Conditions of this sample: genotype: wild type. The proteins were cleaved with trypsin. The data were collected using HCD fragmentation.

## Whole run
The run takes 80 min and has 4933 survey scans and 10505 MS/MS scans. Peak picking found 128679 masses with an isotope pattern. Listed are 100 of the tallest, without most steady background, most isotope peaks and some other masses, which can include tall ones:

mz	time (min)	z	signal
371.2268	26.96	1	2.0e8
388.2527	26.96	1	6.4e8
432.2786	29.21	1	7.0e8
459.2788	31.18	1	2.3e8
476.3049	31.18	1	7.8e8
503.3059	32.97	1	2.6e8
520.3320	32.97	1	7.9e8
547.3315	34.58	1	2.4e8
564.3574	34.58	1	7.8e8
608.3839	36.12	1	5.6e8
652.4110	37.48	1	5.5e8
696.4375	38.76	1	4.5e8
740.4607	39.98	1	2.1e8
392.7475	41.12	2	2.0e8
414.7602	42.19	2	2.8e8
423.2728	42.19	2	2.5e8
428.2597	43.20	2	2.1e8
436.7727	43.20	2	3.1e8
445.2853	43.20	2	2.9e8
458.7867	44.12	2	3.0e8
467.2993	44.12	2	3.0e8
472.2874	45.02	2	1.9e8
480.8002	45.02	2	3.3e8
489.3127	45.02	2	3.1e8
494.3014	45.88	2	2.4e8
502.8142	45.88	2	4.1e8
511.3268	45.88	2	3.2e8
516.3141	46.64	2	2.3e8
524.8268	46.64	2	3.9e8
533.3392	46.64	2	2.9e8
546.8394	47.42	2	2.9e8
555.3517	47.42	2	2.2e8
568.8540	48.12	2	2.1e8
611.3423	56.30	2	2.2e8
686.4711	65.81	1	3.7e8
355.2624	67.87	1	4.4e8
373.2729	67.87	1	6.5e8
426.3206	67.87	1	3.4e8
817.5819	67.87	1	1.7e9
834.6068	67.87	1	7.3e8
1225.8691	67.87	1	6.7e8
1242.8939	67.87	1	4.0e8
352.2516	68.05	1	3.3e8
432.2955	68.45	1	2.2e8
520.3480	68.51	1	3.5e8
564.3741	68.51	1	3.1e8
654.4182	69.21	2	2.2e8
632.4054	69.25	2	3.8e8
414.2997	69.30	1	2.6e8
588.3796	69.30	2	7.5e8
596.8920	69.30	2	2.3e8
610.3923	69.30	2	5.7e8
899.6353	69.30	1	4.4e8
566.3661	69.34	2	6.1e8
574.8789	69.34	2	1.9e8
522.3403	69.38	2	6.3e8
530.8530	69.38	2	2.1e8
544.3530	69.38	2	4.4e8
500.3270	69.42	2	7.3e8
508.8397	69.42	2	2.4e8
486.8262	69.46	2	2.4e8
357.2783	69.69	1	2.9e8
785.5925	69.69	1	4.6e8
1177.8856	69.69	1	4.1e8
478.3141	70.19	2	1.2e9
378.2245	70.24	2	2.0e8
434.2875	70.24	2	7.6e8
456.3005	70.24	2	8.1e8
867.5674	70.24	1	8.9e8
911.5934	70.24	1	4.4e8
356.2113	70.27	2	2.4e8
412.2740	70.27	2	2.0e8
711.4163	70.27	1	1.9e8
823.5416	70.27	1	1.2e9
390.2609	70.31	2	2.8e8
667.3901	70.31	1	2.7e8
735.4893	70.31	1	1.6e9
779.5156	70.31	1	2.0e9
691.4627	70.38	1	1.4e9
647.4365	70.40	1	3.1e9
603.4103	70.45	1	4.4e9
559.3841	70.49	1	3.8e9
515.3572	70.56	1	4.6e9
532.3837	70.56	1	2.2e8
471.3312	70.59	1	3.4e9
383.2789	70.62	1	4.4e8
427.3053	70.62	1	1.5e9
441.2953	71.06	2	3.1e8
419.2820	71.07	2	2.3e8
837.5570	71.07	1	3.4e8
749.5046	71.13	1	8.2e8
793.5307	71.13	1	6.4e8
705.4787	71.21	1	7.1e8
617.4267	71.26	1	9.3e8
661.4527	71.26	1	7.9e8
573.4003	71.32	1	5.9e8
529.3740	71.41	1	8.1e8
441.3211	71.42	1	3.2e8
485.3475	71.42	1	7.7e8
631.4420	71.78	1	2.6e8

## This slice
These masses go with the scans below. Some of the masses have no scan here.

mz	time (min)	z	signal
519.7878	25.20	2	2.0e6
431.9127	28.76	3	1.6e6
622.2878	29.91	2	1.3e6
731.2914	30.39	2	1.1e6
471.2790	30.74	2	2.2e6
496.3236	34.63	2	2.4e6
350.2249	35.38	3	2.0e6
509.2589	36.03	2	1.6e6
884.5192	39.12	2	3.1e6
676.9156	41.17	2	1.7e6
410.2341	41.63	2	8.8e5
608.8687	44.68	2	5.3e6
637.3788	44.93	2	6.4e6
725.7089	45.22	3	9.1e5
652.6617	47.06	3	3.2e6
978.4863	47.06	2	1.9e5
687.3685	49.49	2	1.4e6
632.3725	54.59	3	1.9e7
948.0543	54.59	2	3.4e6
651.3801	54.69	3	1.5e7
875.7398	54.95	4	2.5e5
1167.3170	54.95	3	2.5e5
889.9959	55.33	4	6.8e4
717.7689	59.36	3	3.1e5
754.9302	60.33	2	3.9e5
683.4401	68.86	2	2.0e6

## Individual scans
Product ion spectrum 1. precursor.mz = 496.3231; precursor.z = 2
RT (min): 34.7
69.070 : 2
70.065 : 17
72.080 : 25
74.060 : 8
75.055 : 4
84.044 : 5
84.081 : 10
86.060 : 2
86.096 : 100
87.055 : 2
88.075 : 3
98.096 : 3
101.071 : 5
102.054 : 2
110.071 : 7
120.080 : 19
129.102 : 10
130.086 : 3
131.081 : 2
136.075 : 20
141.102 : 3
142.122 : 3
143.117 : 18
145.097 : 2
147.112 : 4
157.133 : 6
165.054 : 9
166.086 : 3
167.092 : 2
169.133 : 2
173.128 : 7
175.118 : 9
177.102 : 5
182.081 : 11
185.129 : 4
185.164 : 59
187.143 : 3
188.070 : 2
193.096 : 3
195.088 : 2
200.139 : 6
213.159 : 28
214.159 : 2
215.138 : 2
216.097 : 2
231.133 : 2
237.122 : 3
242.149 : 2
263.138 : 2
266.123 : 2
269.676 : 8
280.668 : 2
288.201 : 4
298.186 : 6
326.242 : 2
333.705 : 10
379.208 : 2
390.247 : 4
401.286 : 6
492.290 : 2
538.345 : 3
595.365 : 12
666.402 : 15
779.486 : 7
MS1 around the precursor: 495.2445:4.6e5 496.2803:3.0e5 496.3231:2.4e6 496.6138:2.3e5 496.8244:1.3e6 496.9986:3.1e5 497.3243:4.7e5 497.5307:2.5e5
Candidate peptides:
1. LVIAGHLLR	99%
Peak identities:
72.080 → imm V
86.096 → imm L/I
110.071 → imm H
157.133 → int. IA-28
167.092 → int. GH-28
175.118 → y1
185.129 → int. IA
185.164 → a2
195.088 → int. GH
213.159 → b2
242.149 → int. IAG
266.123 → int. AGH
269.676 → y4(2+)
288.201 → y2
298.186 → y5(2+)
326.242 → b3
333.705 → y6(2+)
379.208 → int. IAGH
390.247 → y7(2+)
401.286 → y3
538.345 → y4
595.365 → y5
666.402 → y6
779.486 → y7

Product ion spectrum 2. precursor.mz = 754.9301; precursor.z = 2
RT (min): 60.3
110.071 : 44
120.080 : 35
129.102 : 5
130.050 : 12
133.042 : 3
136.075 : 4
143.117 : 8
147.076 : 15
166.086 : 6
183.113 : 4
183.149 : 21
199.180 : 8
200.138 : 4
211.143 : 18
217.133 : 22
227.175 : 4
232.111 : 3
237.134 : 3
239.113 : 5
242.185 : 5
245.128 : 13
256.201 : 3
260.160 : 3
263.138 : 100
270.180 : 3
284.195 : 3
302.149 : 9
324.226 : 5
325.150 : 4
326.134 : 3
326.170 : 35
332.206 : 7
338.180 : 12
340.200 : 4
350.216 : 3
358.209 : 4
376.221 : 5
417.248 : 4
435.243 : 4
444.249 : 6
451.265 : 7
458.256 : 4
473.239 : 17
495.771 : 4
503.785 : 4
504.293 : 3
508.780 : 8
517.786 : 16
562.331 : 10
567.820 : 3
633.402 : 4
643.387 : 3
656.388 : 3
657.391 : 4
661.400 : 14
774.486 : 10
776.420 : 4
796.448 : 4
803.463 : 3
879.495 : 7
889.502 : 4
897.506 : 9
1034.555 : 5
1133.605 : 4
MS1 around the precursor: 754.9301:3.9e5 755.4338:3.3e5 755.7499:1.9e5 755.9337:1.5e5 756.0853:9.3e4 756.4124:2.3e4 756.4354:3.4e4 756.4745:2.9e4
Candidate peptides:
1. FPLDPLITHVLPF	99%
Peak identities:
110.071 → imm H
120.080 → imm F
166.086 → y1
183.149 → int. PL-28
199.180 → int. LI-28
211.143 → int. PL
217.133 → a2
227.175 → int. LI
237.134 → int. HV
239.113 → int. TH
245.128 → b2
263.138 → y2
324.226 → int. PLI
326.170 → int. PLD
338.180 → int. THV
340.200 → b3-18
350.216 → int. HVL
358.209 → b3
376.221 → y3
451.265 → int. ITHV
473.239 → b4
508.780 → b9-18(2+)
517.786 → b9(2+)
562.331 → int. PLITH
661.400 → int. PLITHV
796.448 → b7
879.495 → b8-18
897.506 → b8
1034.555 → b9

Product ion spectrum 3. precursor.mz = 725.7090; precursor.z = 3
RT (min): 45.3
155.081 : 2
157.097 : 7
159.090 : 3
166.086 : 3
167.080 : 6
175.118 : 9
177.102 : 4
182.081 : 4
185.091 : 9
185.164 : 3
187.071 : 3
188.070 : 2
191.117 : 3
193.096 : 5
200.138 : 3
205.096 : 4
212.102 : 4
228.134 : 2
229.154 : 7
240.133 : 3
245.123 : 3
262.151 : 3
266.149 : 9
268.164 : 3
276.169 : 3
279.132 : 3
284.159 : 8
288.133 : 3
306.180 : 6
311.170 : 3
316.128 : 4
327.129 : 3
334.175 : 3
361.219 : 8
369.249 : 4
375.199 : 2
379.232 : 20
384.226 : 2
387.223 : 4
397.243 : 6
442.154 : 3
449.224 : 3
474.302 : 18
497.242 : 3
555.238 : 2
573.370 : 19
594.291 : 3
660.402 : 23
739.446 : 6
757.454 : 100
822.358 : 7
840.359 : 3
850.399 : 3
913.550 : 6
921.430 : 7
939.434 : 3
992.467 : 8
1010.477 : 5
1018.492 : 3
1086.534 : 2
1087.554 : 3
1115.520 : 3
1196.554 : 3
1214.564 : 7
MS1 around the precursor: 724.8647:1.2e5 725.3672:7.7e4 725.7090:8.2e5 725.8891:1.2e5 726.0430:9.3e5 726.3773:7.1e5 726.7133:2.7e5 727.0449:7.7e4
Candidate peptides:
1. (cam)-EGVLDAMGDVAFGVPSVIVSR	65%
2. anything else	35%
Peak identities:
157.097 → int. GV
167.080 → int. PS-18
175.118 → y1
177.102 → int. FG-28
185.091 → int. PS
187.071 → b1
205.096 → int. FG
245.123 → y2-17
262.151 → y2
266.149 → int. VPS-18
284.159 → int. VPS
361.219 → y3
375.199 → int. VAFG
379.232 → y7(2+)
397.243 → int. PSVI
474.302 → y4
573.370 → y5
660.402 → y6
739.446 → y7-18
757.454 → y7
913.550 → y9

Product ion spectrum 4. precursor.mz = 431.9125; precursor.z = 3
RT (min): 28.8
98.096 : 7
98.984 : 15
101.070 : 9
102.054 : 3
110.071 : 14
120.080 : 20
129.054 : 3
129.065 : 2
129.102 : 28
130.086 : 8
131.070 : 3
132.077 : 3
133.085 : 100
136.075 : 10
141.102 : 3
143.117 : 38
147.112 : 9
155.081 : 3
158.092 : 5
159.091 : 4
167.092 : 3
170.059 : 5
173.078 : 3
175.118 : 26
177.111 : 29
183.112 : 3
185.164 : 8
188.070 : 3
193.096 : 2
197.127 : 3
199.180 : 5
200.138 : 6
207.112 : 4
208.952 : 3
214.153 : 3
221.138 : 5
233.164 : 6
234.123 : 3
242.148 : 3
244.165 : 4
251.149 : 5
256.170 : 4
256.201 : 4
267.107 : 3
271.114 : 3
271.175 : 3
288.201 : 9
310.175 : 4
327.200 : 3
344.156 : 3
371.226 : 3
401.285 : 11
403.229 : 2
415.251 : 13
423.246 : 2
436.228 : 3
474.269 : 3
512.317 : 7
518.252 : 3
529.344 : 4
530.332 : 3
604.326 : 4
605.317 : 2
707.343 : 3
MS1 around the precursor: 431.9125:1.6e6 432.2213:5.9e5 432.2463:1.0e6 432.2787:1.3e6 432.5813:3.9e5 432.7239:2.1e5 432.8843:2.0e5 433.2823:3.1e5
Candidate peptides:
1. KKDYEVELLR as its M+1 isotope	80%
2. anything else	20%
Peak identities:
102.054 → imm E
129.102 → b2(2+)
136.075 → imm Y
158.092 → y1-17
175.118 → y1
271.175 → y2-17
288.201 → y2
401.285 → y3
512.317 → y4-18
530.332 → y4

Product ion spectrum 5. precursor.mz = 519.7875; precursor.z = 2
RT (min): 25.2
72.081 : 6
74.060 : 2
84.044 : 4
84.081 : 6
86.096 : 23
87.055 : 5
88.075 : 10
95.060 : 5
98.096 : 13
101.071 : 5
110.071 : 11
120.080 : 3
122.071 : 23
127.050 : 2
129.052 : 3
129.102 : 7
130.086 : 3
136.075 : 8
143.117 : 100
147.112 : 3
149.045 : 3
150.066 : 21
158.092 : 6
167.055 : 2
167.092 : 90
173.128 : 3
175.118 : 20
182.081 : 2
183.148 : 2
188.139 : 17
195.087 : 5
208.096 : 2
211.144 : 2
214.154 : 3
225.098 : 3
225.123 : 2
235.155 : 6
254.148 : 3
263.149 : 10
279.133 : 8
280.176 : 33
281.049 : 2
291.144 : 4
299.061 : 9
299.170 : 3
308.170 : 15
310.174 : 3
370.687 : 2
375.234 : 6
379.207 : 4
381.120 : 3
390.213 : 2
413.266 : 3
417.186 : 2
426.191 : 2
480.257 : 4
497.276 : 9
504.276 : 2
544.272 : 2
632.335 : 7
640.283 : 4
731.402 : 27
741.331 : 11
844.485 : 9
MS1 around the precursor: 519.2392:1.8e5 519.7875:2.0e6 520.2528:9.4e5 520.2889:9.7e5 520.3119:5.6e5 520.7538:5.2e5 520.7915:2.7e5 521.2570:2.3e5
Candidate peptides:
1. GHLAREEVK	90%
Peak identities:
72.081 → imm V
84.044 → imm E-18
84.081 → imm K-17
86.096 → imm L/I
110.071 → imm H
129.102 → y1-18
130.086 → y1-17
147.112 → y1
167.092 → a2
195.087 → b2
280.176 → a3
308.170 → b3
379.207 → b4
731.402 → y6
844.485 → y7

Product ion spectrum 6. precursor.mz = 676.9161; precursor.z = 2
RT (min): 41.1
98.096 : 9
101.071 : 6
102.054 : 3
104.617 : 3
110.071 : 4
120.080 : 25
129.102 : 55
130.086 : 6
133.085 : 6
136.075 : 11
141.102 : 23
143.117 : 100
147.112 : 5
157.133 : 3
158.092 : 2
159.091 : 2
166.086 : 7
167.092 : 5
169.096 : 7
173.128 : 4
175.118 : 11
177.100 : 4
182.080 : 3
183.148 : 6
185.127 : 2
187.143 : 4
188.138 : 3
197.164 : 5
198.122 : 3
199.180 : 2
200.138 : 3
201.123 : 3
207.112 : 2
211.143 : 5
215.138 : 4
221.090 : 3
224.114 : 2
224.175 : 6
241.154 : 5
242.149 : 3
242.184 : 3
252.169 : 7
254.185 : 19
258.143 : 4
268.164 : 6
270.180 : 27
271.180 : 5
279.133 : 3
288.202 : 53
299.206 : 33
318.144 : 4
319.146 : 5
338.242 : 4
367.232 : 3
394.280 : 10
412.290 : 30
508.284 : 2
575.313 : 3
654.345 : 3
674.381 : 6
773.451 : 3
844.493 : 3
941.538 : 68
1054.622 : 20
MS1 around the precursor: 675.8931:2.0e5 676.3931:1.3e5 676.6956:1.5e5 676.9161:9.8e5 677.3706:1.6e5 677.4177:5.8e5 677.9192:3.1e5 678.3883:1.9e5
Candidate peptides:
1. (cam)-LKLPAVVTADLR	70%
2. anything else	30%
Peak identities:
141.102 → int. PA-28
143.117 → a1
158.092 → y1-17
169.096 → int. PA
173.128 → int. VT-28
175.118 → y1
183.148 → int. LP-28
201.123 → int. VT
211.143 → int. LP
242.184 → int. KL
268.164 → int. PAV
270.180 → int. AVV
288.202 → y2
299.206 → b2
367.232 → int. PAVV
394.280 → b3-18
412.290 → b3
575.313 → y5
674.381 → y6
773.451 → y7
844.493 → y8
941.538 → y9
1054.622 → y10

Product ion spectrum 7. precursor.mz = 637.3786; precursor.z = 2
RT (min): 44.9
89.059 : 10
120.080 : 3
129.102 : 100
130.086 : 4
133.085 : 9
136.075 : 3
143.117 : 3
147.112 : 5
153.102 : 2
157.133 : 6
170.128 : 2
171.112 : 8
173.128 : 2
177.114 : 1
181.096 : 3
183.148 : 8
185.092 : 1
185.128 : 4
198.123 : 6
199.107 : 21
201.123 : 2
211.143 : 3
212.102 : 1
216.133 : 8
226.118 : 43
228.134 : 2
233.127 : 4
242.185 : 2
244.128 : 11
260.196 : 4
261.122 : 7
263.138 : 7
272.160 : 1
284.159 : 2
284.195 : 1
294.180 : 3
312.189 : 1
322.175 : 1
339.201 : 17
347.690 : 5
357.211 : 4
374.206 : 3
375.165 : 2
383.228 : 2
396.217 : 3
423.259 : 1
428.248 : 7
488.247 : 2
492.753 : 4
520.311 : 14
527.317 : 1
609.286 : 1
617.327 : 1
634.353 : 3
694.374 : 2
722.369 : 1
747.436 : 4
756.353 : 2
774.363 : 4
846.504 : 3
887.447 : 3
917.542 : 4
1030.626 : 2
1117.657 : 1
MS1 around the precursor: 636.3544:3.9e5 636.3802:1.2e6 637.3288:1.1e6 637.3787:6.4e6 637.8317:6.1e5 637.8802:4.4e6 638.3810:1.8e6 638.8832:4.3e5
Candidate peptides:
1. (cam)-VSLAVLNPYIK	90%
Peak identities:
129.102 → a1
130.086 → y1-17
136.075 → imm Y
143.117 → int. AV-28
147.112 → y1
157.133 → int. LA-28
171.112 → int. AV
173.128 → int. SL-28
185.128 → int. LA
201.123 → int. SL
212.102 → int. NP
216.133 → a2
226.118 → b2-18
228.134 → int. LN
233.127 → int. PY-28
242.185 → y2-18
244.128 → b2
260.196 → y2
261.122 → int. PY
272.160 → int. SLA
284.195 → int. LAV
339.201 → b3-18
357.211 → b3
374.206 → int. PYI
375.165 → int. NPY
423.259 → y3
428.248 → b4
488.247 → int. LNPY
520.311 → y4
527.317 → b5
617.327 → y5-17
634.353 → y5
747.436 → y6
846.504 → y7
917.542 → y8
1030.626 → y9
1117.657 → y10

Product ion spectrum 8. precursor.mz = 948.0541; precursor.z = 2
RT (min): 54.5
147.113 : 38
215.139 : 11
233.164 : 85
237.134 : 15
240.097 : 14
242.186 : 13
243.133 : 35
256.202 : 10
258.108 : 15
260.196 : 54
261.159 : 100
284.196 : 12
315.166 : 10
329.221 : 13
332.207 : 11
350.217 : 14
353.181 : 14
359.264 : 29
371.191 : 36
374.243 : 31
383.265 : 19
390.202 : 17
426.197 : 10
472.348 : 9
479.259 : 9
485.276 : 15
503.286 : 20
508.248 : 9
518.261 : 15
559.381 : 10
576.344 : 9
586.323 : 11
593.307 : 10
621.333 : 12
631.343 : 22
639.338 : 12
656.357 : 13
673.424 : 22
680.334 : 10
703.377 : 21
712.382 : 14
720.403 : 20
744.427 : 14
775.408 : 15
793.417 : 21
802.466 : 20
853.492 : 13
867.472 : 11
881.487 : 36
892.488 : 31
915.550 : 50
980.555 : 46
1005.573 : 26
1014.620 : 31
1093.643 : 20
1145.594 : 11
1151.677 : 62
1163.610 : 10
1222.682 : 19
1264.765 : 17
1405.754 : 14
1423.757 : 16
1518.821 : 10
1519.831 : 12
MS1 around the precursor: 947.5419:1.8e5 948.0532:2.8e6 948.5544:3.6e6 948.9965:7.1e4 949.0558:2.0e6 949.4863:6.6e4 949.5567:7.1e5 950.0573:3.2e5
Candidate peptides:
1. LFLEQIHVLENSLVLK	99%
Peak identities:
147.113 → y1
215.139 → int. LE-28
233.164 → a2
237.134 → int. HV
240.097 → int. EQ-18
242.186 → y2-18
243.133 → int. LE
258.108 → int. EQ
260.196 → y2
261.159 → b2
315.166 → int. NSL
350.217 → int. IHV
353.181 → int. LEQ-18
359.264 → y3
371.191 → int. LEQ
374.243 → b3
390.202 → int. FLE
472.348 → y4
479.259 → int. HVLE
485.276 → b4-18
503.286 → b4
508.248 → int. EQIH
518.261 → int. FLEQ
559.381 → y5
576.344 → y10(2+)
631.343 → b5
673.424 → y6
703.377 → b12-18(2+)
712.382 → b12(2+)
744.427 → b6
802.466 → y7
853.492 → a7
881.487 → b7
915.550 → y8
980.555 → b8
1014.620 → y9
1093.643 → b9
1151.677 → y10
1222.682 → b10
1264.765 → y11
1405.754 → b12-18
1423.757 → b12
1518.821 → b13-18
1519.831 → b13-18 isotope

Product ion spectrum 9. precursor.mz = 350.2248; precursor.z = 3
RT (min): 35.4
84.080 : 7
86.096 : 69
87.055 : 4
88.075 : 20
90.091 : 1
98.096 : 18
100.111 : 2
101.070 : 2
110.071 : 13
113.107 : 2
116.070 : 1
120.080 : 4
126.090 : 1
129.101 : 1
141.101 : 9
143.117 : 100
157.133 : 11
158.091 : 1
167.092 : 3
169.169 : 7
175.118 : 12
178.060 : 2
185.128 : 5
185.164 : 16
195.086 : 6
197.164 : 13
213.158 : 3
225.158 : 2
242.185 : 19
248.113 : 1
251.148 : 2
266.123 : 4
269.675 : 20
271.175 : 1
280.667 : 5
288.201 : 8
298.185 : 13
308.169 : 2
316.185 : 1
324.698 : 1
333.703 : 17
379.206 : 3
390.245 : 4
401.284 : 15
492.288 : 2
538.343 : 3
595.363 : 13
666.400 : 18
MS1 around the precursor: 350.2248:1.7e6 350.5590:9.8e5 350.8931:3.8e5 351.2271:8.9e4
Compared with scan 1, this peptide measures about 57.02 Da heavier. Shared peaks include scan 1's y3, y4, y4(2+), y5, y5(2+), y6, y6(2+) and y7(2+).
Candidate peptides:
1. (cam)-LVIAGHLLR	75%
2. anything else	25%
Peak identities:
86.096 → imm L/I
110.071 → imm H
143.117 → a1
157.133 → int. IA-28
158.091 → y1-17
167.092 → int. GH-28
175.118 → y1
185.128 → int. IA
185.164 → int. VI-28
195.086 → int. GH
213.158 → int. VI
242.185 → a2
251.148 → int. HL
266.123 → int. AGH
269.675 → y4(2+)
271.175 → y2-17
288.201 → y2
298.185 → y5(2+)
308.169 → int. GHL
333.703 → y6(2+)
379.206 → int. IAGH
390.245 → y7(2+)
401.284 → y3
538.343 → y4
595.363 → y5
666.400 → y6

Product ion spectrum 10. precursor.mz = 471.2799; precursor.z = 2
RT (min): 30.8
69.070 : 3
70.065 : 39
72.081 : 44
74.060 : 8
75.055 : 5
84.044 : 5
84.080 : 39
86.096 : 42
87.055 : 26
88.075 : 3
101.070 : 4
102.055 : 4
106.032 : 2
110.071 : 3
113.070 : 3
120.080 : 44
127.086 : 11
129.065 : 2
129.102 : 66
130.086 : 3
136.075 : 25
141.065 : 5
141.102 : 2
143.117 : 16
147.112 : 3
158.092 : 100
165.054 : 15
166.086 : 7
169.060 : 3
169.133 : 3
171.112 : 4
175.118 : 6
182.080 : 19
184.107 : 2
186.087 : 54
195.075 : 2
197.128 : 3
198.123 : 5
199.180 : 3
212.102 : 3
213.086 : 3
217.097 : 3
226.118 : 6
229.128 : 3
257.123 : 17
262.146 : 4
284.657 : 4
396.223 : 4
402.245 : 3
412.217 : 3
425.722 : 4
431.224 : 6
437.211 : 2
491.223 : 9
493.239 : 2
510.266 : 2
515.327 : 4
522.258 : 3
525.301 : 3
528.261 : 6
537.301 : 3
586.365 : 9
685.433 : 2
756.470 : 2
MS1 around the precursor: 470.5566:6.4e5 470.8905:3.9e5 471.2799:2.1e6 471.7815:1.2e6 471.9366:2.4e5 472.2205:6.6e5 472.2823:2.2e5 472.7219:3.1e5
Candidate peptides:
1. (cam)-GAAVALNIR	60%
2. anything else	40%
Peak identities:
72.081 → imm V
86.096 → imm L/I
87.055 → a1
143.117 → int. AV-28
158.092 → a2
171.112 → int. AV
175.118 → y1
186.087 → b2
229.128 → a3
257.123 → b3
402.245 → y3
515.327 → y4
586.365 → y5
685.433 → y6
756.470 → y7

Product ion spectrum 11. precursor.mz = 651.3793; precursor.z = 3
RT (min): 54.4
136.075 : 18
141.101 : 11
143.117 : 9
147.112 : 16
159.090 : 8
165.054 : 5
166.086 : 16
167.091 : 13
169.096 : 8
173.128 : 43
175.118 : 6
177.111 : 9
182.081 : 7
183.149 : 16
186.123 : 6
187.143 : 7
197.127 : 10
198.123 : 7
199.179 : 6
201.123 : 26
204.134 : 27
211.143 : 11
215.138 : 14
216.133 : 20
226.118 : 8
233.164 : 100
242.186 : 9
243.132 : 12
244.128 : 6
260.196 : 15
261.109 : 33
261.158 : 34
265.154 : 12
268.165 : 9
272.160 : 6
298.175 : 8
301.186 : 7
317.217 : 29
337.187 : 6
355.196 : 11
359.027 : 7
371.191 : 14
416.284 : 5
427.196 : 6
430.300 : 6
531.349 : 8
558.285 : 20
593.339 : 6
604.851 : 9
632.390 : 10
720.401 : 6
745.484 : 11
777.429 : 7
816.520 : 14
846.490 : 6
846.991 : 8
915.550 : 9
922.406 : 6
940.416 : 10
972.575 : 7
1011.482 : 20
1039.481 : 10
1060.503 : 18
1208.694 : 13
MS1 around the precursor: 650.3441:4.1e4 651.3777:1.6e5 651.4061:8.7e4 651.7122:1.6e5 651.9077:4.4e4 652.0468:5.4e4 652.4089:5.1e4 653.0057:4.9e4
Candidate peptides:
1. LFLEQIH(cam)VLENSLVLK	30%
2. LFLEQIHVLENSLVLK(cam)	5%
3. anything else	65%
Positional isomers that this scan does not fully resolve.
Peak identities for the first candidate:
147.112 → y1
233.164 → a2
242.186 → y2-18
260.196 → y2
261.158 → b2
371.191 → int. LEQ
604.851 → y10(2+)
846.490 → y14(2+)
846.991 → y14(2+) isotope
915.550 → y8
1208.694 → y10

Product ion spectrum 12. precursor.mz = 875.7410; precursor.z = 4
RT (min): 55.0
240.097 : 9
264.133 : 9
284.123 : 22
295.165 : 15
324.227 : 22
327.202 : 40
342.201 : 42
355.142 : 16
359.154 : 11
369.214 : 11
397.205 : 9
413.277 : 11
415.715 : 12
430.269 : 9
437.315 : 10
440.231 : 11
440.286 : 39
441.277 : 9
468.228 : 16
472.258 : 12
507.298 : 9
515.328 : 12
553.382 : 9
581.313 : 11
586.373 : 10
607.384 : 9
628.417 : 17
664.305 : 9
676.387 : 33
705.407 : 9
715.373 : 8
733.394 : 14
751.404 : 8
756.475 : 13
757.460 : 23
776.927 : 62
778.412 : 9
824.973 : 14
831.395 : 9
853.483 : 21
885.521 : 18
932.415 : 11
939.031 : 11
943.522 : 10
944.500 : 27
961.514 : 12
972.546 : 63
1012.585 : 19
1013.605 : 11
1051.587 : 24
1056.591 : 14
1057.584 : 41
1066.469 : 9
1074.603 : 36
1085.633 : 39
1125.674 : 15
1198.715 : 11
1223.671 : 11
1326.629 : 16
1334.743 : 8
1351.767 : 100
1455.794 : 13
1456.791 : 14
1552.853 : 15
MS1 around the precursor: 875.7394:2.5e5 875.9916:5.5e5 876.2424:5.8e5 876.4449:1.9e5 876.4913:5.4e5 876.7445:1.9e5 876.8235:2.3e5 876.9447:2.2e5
Candidate peptides:
1. LLDVPILLTEQYPEGLGPTVPELGAQGIRPVSK	90%
Peak identities:
284.123 → int. PEG
324.227 → int. PIL
342.201 → b3
359.154 → int. TEQ
369.214 → int. LGPT
397.205 → int. PEGL
413.277 → a4
430.269 → y4
437.315 → int. PILL
441.277 → b4
586.373 → y5
676.387 → y13(2+)
756.475 → y7
824.973 → y16(2+)
853.483 → y17(2+)
1012.585 → y10
1051.587 → y21(2+)
1125.674 → y11
1334.743 → y13-17
1351.767 → y13

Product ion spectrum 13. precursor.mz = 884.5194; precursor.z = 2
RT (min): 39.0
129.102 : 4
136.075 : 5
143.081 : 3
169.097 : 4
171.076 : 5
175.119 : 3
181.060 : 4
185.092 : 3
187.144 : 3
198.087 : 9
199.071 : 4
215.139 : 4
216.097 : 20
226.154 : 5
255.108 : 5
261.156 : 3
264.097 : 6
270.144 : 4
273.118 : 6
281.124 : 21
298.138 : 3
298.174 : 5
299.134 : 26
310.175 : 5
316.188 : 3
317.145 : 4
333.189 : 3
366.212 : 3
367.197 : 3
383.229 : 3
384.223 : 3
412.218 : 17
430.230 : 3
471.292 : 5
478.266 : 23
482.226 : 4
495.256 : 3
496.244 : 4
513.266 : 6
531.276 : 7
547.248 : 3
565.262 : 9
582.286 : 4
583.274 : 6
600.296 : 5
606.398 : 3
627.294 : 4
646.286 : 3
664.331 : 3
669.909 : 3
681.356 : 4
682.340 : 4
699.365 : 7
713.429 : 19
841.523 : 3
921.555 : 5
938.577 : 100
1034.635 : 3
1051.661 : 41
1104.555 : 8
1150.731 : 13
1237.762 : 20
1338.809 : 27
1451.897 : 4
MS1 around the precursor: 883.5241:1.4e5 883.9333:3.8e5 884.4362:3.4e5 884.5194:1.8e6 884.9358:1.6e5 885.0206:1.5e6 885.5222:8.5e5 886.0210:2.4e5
Candidate peptides:
1. (cam)-GTTITSVLPKPALVASR	70%
2. anything else	30%
Peak identities:
169.097 → int. PA
175.119 → y1
187.144 → int. TI-28
198.087 → b2-18
215.139 → int. TI
216.097 → b2
226.154 → int. PK
298.174 → int. TTI-18
299.134 → b3-18
316.188 → int. TTI
317.145 → b3
333.189 → y3
412.218 → b4-18
430.230 → b4
513.266 → b5-18
531.276 → b5
600.296 → b6-18
606.398 → int. PKPALV
669.909 → y13(2+)
699.365 → b7-18
713.429 → y7
841.523 → y8
921.555 → y9-17
938.577 → y9
1034.635 → y10-17
1051.661 → y10
1150.731 → y11
1237.762 → y12
1338.809 → y13
1451.897 → y14

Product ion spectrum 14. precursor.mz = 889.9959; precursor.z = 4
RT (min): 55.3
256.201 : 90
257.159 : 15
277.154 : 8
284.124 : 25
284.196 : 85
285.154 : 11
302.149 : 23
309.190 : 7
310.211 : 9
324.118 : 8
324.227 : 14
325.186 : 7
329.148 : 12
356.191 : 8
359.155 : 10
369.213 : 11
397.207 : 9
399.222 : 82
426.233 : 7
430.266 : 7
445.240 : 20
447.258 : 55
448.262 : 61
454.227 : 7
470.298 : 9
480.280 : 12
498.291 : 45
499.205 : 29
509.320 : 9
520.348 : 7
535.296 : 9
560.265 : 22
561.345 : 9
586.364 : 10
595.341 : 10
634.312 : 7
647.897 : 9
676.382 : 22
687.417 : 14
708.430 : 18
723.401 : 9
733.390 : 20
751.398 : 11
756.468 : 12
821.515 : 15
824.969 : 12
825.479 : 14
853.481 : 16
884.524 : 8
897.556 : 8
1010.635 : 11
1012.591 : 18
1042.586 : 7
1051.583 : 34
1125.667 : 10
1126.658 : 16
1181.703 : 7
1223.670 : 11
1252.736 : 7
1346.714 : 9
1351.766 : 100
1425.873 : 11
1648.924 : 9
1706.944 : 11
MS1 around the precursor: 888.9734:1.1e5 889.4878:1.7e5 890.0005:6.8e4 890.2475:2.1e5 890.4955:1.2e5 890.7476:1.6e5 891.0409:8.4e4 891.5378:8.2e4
Compared with scan 12, the neutral mass is about 57.02 Da heavier. The peaks in common include scan 12's y7, y10, y11, y13, y13(2+), y16(2+), y17(2+) and y21(2+). Shifted by that mass: scan 12's b3 to 399.222, b4 to 498.291.
Candidate peptides:
1. (cam)-LLDVPILLTEQYPEGLGPTVPELGAQGIRPVSK	75%
2. anything else	25%
Peak identities:
256.201 → a2
284.124 → int. PEG
284.196 → b2
310.211 → int. VPI
324.227 → int. PIL
325.186 → int. GLGP
359.155 → int. TEQ
369.213 → int. LGPT
397.207 → int. PEGL
399.222 → b3
430.266 → y4
454.227 → int. PEGLG
470.298 → a4
480.280 → b4-18
498.291 → b4
586.364 → y5
595.341 → b5
676.382 → y13(2+)
708.430 → b6
756.468 → y7
821.515 → b7
824.969 → y16(2+)
853.481 → y17(2+)
884.524 → y8
1012.591 → y10
1042.586 → y21-18(2+)
1051.583 → y21(2+)
1125.667 → y11
1351.766 → y13
1648.924 → y16

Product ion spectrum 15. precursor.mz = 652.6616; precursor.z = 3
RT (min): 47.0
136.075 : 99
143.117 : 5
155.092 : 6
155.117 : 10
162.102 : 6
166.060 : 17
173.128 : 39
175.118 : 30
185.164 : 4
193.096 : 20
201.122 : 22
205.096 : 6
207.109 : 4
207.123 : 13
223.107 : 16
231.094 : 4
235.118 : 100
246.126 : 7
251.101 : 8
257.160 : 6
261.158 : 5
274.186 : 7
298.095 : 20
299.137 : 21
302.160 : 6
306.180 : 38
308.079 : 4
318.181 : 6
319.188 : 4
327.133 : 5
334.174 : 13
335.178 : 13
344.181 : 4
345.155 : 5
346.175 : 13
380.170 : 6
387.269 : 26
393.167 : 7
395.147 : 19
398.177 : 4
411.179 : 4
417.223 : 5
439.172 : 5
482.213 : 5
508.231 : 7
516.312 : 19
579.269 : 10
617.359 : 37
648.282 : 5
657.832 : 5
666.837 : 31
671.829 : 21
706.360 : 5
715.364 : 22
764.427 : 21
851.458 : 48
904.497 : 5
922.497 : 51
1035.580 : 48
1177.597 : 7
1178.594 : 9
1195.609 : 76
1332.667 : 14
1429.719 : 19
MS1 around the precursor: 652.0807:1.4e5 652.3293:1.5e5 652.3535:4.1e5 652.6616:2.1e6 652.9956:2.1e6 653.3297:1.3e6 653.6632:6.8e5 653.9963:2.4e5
Candidate peptides:
1. LSYYPHC(cam)LASFTELVR	99%
Peak identities:
136.075 → imm Y
173.128 → a2
175.118 → y1
201.122 → b2
207.123 → int. PH-28
223.107 → int. SY-28
235.118 → int. PH
251.101 → int. SY
257.160 → y2-17
274.186 → y2
298.095 → int. HC(cam)
299.137 → int. YY-28
327.133 → int. YY
344.181 → int. TEL
345.155 → int. C(cam)LA
346.175 → b3-18
387.269 → y3
395.147 → int. PHC(cam)
411.179 → int. HC(cam)L
417.223 → y7-18(2+)
482.213 → int. HC(cam)LA
508.231 → int. PHC(cam)L
516.312 → y4
579.269 → int. PHC(cam)LA
617.359 → y5
657.832 → y11-18(2+)
666.837 → y11(2+)
706.360 → y12-18(2+)
715.364 → y12(2+)
764.427 → y6
851.458 → y7
922.497 → y8
1035.580 → y9
1177.597 → y10-18
1178.594 → y10-18 isotope
1195.609 → y10
1332.667 → y11
1429.719 → y12

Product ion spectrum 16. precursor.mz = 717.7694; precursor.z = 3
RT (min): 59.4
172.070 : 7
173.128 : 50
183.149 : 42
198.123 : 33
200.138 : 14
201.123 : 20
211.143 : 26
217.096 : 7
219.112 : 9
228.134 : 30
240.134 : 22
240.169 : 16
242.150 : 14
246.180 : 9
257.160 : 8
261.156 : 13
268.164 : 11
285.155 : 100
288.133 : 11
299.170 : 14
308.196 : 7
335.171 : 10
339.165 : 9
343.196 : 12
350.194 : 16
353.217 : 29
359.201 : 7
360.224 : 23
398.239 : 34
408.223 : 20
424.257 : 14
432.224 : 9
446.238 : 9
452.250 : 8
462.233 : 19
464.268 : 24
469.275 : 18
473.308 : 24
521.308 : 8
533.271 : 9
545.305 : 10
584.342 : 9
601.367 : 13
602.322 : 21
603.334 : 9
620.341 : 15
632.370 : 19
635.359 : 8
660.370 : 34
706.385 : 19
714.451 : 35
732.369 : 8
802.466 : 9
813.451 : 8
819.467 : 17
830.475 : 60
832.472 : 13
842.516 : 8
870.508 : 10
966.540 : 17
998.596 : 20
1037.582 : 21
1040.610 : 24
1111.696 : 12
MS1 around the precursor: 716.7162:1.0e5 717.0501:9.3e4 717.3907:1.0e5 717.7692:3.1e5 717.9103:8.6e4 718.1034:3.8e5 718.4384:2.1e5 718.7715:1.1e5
Candidate peptides:
1. (cam)-LPPGPTPLPIIGNILQINVK	50%
2. anything else	50%
Peak identities:
240.169 → a2
246.180 → y2
268.164 → b2
285.155 → int. IGN
308.196 → int. PLP
343.196 → y3-17
360.224 → y3
398.239 → int. IIGN
469.275 → int. NILQ
473.308 → y4
584.342 → y5-17
601.367 → y5
602.322 → b6-18
620.341 → b6
714.451 → y6
830.475 → b8
998.596 → y9
1040.610 → b10
1111.696 → y10

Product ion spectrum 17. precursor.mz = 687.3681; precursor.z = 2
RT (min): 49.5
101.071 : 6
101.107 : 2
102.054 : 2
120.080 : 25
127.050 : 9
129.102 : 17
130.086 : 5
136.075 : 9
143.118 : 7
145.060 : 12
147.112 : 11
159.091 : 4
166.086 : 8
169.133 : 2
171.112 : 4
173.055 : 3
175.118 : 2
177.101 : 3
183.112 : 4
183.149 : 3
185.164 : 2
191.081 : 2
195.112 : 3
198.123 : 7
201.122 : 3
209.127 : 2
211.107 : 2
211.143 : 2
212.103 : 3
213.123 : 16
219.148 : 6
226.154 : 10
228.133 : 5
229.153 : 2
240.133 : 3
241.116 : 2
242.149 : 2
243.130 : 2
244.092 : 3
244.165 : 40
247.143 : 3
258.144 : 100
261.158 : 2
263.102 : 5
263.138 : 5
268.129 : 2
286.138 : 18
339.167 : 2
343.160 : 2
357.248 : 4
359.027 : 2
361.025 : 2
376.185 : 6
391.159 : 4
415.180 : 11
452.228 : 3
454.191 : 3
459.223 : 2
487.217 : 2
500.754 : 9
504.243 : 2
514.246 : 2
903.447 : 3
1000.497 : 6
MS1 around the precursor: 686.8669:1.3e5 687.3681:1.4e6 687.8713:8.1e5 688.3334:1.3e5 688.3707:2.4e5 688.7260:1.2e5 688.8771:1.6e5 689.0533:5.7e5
Candidate peptides:
1. (cam)-DIEVQDFLIPK	90%
Peak identities:
101.071 → imm Q
101.107 → imm K
102.054 → imm E
120.080 → imm F
129.102 → y1-18
130.086 → y1-17
145.060 → a1
147.112 → y1
173.055 → b1
183.149 → int. IP-28
211.143 → int. IP
226.154 → y2-18
228.133 → int. VQ
244.092 → int. QD
244.165 → y2
258.144 → a2
261.158 → int. FL
263.102 → int. DF
268.129 → b2-18
286.138 → b2
343.160 → int. VQD
357.248 → y3
376.185 → int. DFL
391.159 → int. QDF
415.180 → b3
504.243 → int. QDFL
514.246 → b4

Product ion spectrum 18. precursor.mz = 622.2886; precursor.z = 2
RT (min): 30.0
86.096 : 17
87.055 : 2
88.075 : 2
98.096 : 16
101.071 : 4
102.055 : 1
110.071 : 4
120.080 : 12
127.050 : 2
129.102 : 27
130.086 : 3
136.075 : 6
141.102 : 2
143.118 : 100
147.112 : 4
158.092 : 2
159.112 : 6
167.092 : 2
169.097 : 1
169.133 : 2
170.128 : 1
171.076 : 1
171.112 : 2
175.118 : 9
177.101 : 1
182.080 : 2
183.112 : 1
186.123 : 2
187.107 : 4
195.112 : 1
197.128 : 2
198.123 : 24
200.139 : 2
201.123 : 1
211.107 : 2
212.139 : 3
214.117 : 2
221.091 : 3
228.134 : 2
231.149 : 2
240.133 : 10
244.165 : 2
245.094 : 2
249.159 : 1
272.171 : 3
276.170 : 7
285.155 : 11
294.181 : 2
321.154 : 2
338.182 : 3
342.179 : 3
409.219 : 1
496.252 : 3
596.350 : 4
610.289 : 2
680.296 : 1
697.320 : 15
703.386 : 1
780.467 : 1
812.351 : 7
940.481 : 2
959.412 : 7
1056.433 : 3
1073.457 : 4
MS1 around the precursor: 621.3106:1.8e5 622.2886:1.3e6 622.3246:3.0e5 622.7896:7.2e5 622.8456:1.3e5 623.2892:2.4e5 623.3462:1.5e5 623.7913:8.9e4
Candidate peptides:
1. (cam)-INFDSNSAYR	90%
Peak identities:
86.096 → imm L/I
87.055 → imm N
120.080 → imm F
136.075 → imm Y
143.118 → a1
158.092 → y1-17
171.112 → b1
175.118 → y1
285.155 → b2
321.154 → y2-17
338.182 → y2
409.219 → y3
496.252 → y4
610.289 → y5
680.296 → y6-17
697.320 → y6
812.351 → y7
959.412 → y8
1056.433 → y9-17
1073.457 → y9

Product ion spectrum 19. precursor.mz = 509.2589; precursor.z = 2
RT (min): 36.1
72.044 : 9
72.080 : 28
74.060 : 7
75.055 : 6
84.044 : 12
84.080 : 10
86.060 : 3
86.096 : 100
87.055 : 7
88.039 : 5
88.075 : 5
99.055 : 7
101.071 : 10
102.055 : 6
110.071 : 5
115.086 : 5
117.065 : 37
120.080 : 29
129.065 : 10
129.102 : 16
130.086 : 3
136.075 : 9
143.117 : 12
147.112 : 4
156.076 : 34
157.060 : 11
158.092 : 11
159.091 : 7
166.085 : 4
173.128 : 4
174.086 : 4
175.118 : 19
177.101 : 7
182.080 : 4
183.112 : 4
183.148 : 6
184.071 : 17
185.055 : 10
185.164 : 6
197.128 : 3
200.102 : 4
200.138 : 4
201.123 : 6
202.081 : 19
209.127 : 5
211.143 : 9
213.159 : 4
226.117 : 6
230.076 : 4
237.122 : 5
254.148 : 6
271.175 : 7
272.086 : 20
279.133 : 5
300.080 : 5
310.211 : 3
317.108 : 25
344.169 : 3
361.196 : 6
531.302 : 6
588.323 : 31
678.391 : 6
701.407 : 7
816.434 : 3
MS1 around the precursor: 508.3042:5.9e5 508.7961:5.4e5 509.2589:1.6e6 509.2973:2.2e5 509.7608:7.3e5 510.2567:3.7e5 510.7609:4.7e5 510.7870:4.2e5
Candidate peptides:
1. SNDIGGLWR	99%
Peak identities:
86.096 → imm L/I
87.055 → imm N
88.039 → imm D
158.092 → y1-17
159.091 → imm W
174.086 → a2
175.118 → y1
184.071 → b2-18
185.055 → b2-17
202.081 → b2
300.080 → b3-17
317.108 → b3
344.169 → y2-17
361.196 → y2
531.302 → y4
588.323 → y5
701.407 → y6
816.434 → y7

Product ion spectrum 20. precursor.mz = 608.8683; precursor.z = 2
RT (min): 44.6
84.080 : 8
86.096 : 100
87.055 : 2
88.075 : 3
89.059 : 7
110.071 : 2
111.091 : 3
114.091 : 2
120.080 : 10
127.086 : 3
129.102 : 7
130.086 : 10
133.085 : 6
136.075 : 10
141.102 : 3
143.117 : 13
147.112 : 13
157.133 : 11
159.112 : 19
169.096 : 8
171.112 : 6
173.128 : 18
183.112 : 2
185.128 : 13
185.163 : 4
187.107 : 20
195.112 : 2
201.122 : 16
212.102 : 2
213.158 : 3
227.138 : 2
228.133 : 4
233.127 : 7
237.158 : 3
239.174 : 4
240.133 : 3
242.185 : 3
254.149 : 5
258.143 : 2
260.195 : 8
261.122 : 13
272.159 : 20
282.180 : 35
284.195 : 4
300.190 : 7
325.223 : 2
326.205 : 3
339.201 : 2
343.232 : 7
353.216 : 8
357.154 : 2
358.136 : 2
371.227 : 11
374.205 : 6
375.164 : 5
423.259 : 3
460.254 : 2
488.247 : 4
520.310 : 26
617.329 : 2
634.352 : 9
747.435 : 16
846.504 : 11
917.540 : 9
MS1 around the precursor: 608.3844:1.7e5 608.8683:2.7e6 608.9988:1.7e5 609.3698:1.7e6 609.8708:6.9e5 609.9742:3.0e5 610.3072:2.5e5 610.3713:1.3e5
Compared with scan 7, the neutral mass is about 57.02 Da lighter. Shared peaks include scan 7's y1, y2, y3, y4, y5, y6, y7 and y8. Shifted by that mass: scan 7's b2 to 187.107, b3 to 300.190, b4 to 371.227.
Candidate peptides:
1. VSLAVLNPYIK	99%
Peak identities:
84.080 → imm K-17
86.096 → imm L/I
87.055 → imm N
129.102 → y1-18
130.086 → y1-17
136.075 → imm Y
143.117 → int. AV-28
147.112 → y1
157.133 → int. LA-28
159.112 → a2
169.096 → b2-18
171.112 → int. AV
173.128 → int. SL-28
183.112 → int. SL-18
185.128 → int. LA
185.163 → int. VL-28
187.107 → b2
201.122 → int. SL
212.102 → int. NP
213.158 → int. VL
228.133 → int. LN
233.127 → int. PY-28
242.185 → y2-18
254.149 → int. SLA-18
260.195 → y2
261.122 → int. PY
272.159 → int. SLA
282.180 → b3-18
284.195 → int. LAV
300.190 → b3
343.232 → a4
353.216 → b4-18
371.227 → b4
374.205 → int. PYI
375.164 → int. NPY
423.259 → y3
488.247 → int. LNPY
520.310 → y4
617.329 → y5-17
634.352 → y5
747.435 → y6
846.504 → y7
917.540 → y8

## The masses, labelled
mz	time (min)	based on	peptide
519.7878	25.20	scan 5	GHLAREEVK
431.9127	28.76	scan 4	KKDYEVELLR as its M+1 isotope (uncertain)
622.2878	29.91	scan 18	(cam)-INFDSNSAYR
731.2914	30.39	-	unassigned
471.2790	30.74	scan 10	(cam)-GAAVALNIR (uncertain)
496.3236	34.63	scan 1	LVIAGHLLR
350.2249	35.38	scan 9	(cam)-LVIAGHLLR (uncertain)
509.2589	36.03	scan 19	SNDIGGLWR
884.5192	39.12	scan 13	(cam)-GTTITSVLPKPALVASR (uncertain)
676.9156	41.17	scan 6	(cam)-LKLPAVVTADLR (uncertain)
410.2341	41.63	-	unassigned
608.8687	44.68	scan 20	VSLAVLNPYIK
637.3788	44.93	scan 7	(cam)-VSLAVLNPYIK
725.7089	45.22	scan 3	(cam)-EGVLDAMGDVAFGVPSVIVSR (uncertain)
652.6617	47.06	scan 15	LSYYPHC(cam)LASFTELVR
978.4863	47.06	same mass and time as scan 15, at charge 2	LSYYPHC(cam)LASFTELVR
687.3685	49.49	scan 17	(cam)-DIEVQDFLIPK
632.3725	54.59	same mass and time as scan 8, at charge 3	LFLEQIHVLENSLVLK
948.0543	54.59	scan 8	LFLEQIHVLENSLVLK
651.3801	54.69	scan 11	LFLEQIH(cam)VLENSLVLK (only a guess)
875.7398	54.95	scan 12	LLDVPILLTEQYPEGLGPTVPELGAQGIRPVSK
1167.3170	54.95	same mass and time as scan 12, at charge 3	LLDVPILLTEQYPEGLGPTVPELGAQGIRPVSK
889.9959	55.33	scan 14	(cam)-LLDVPILLTEQYPEGLGPTVPELGAQGIRPVSK (uncertain)
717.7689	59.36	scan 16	(cam)-LPPGPTPLPIIGNILQINVK (only a guess)
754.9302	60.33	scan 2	FPLDPLITHVLPF
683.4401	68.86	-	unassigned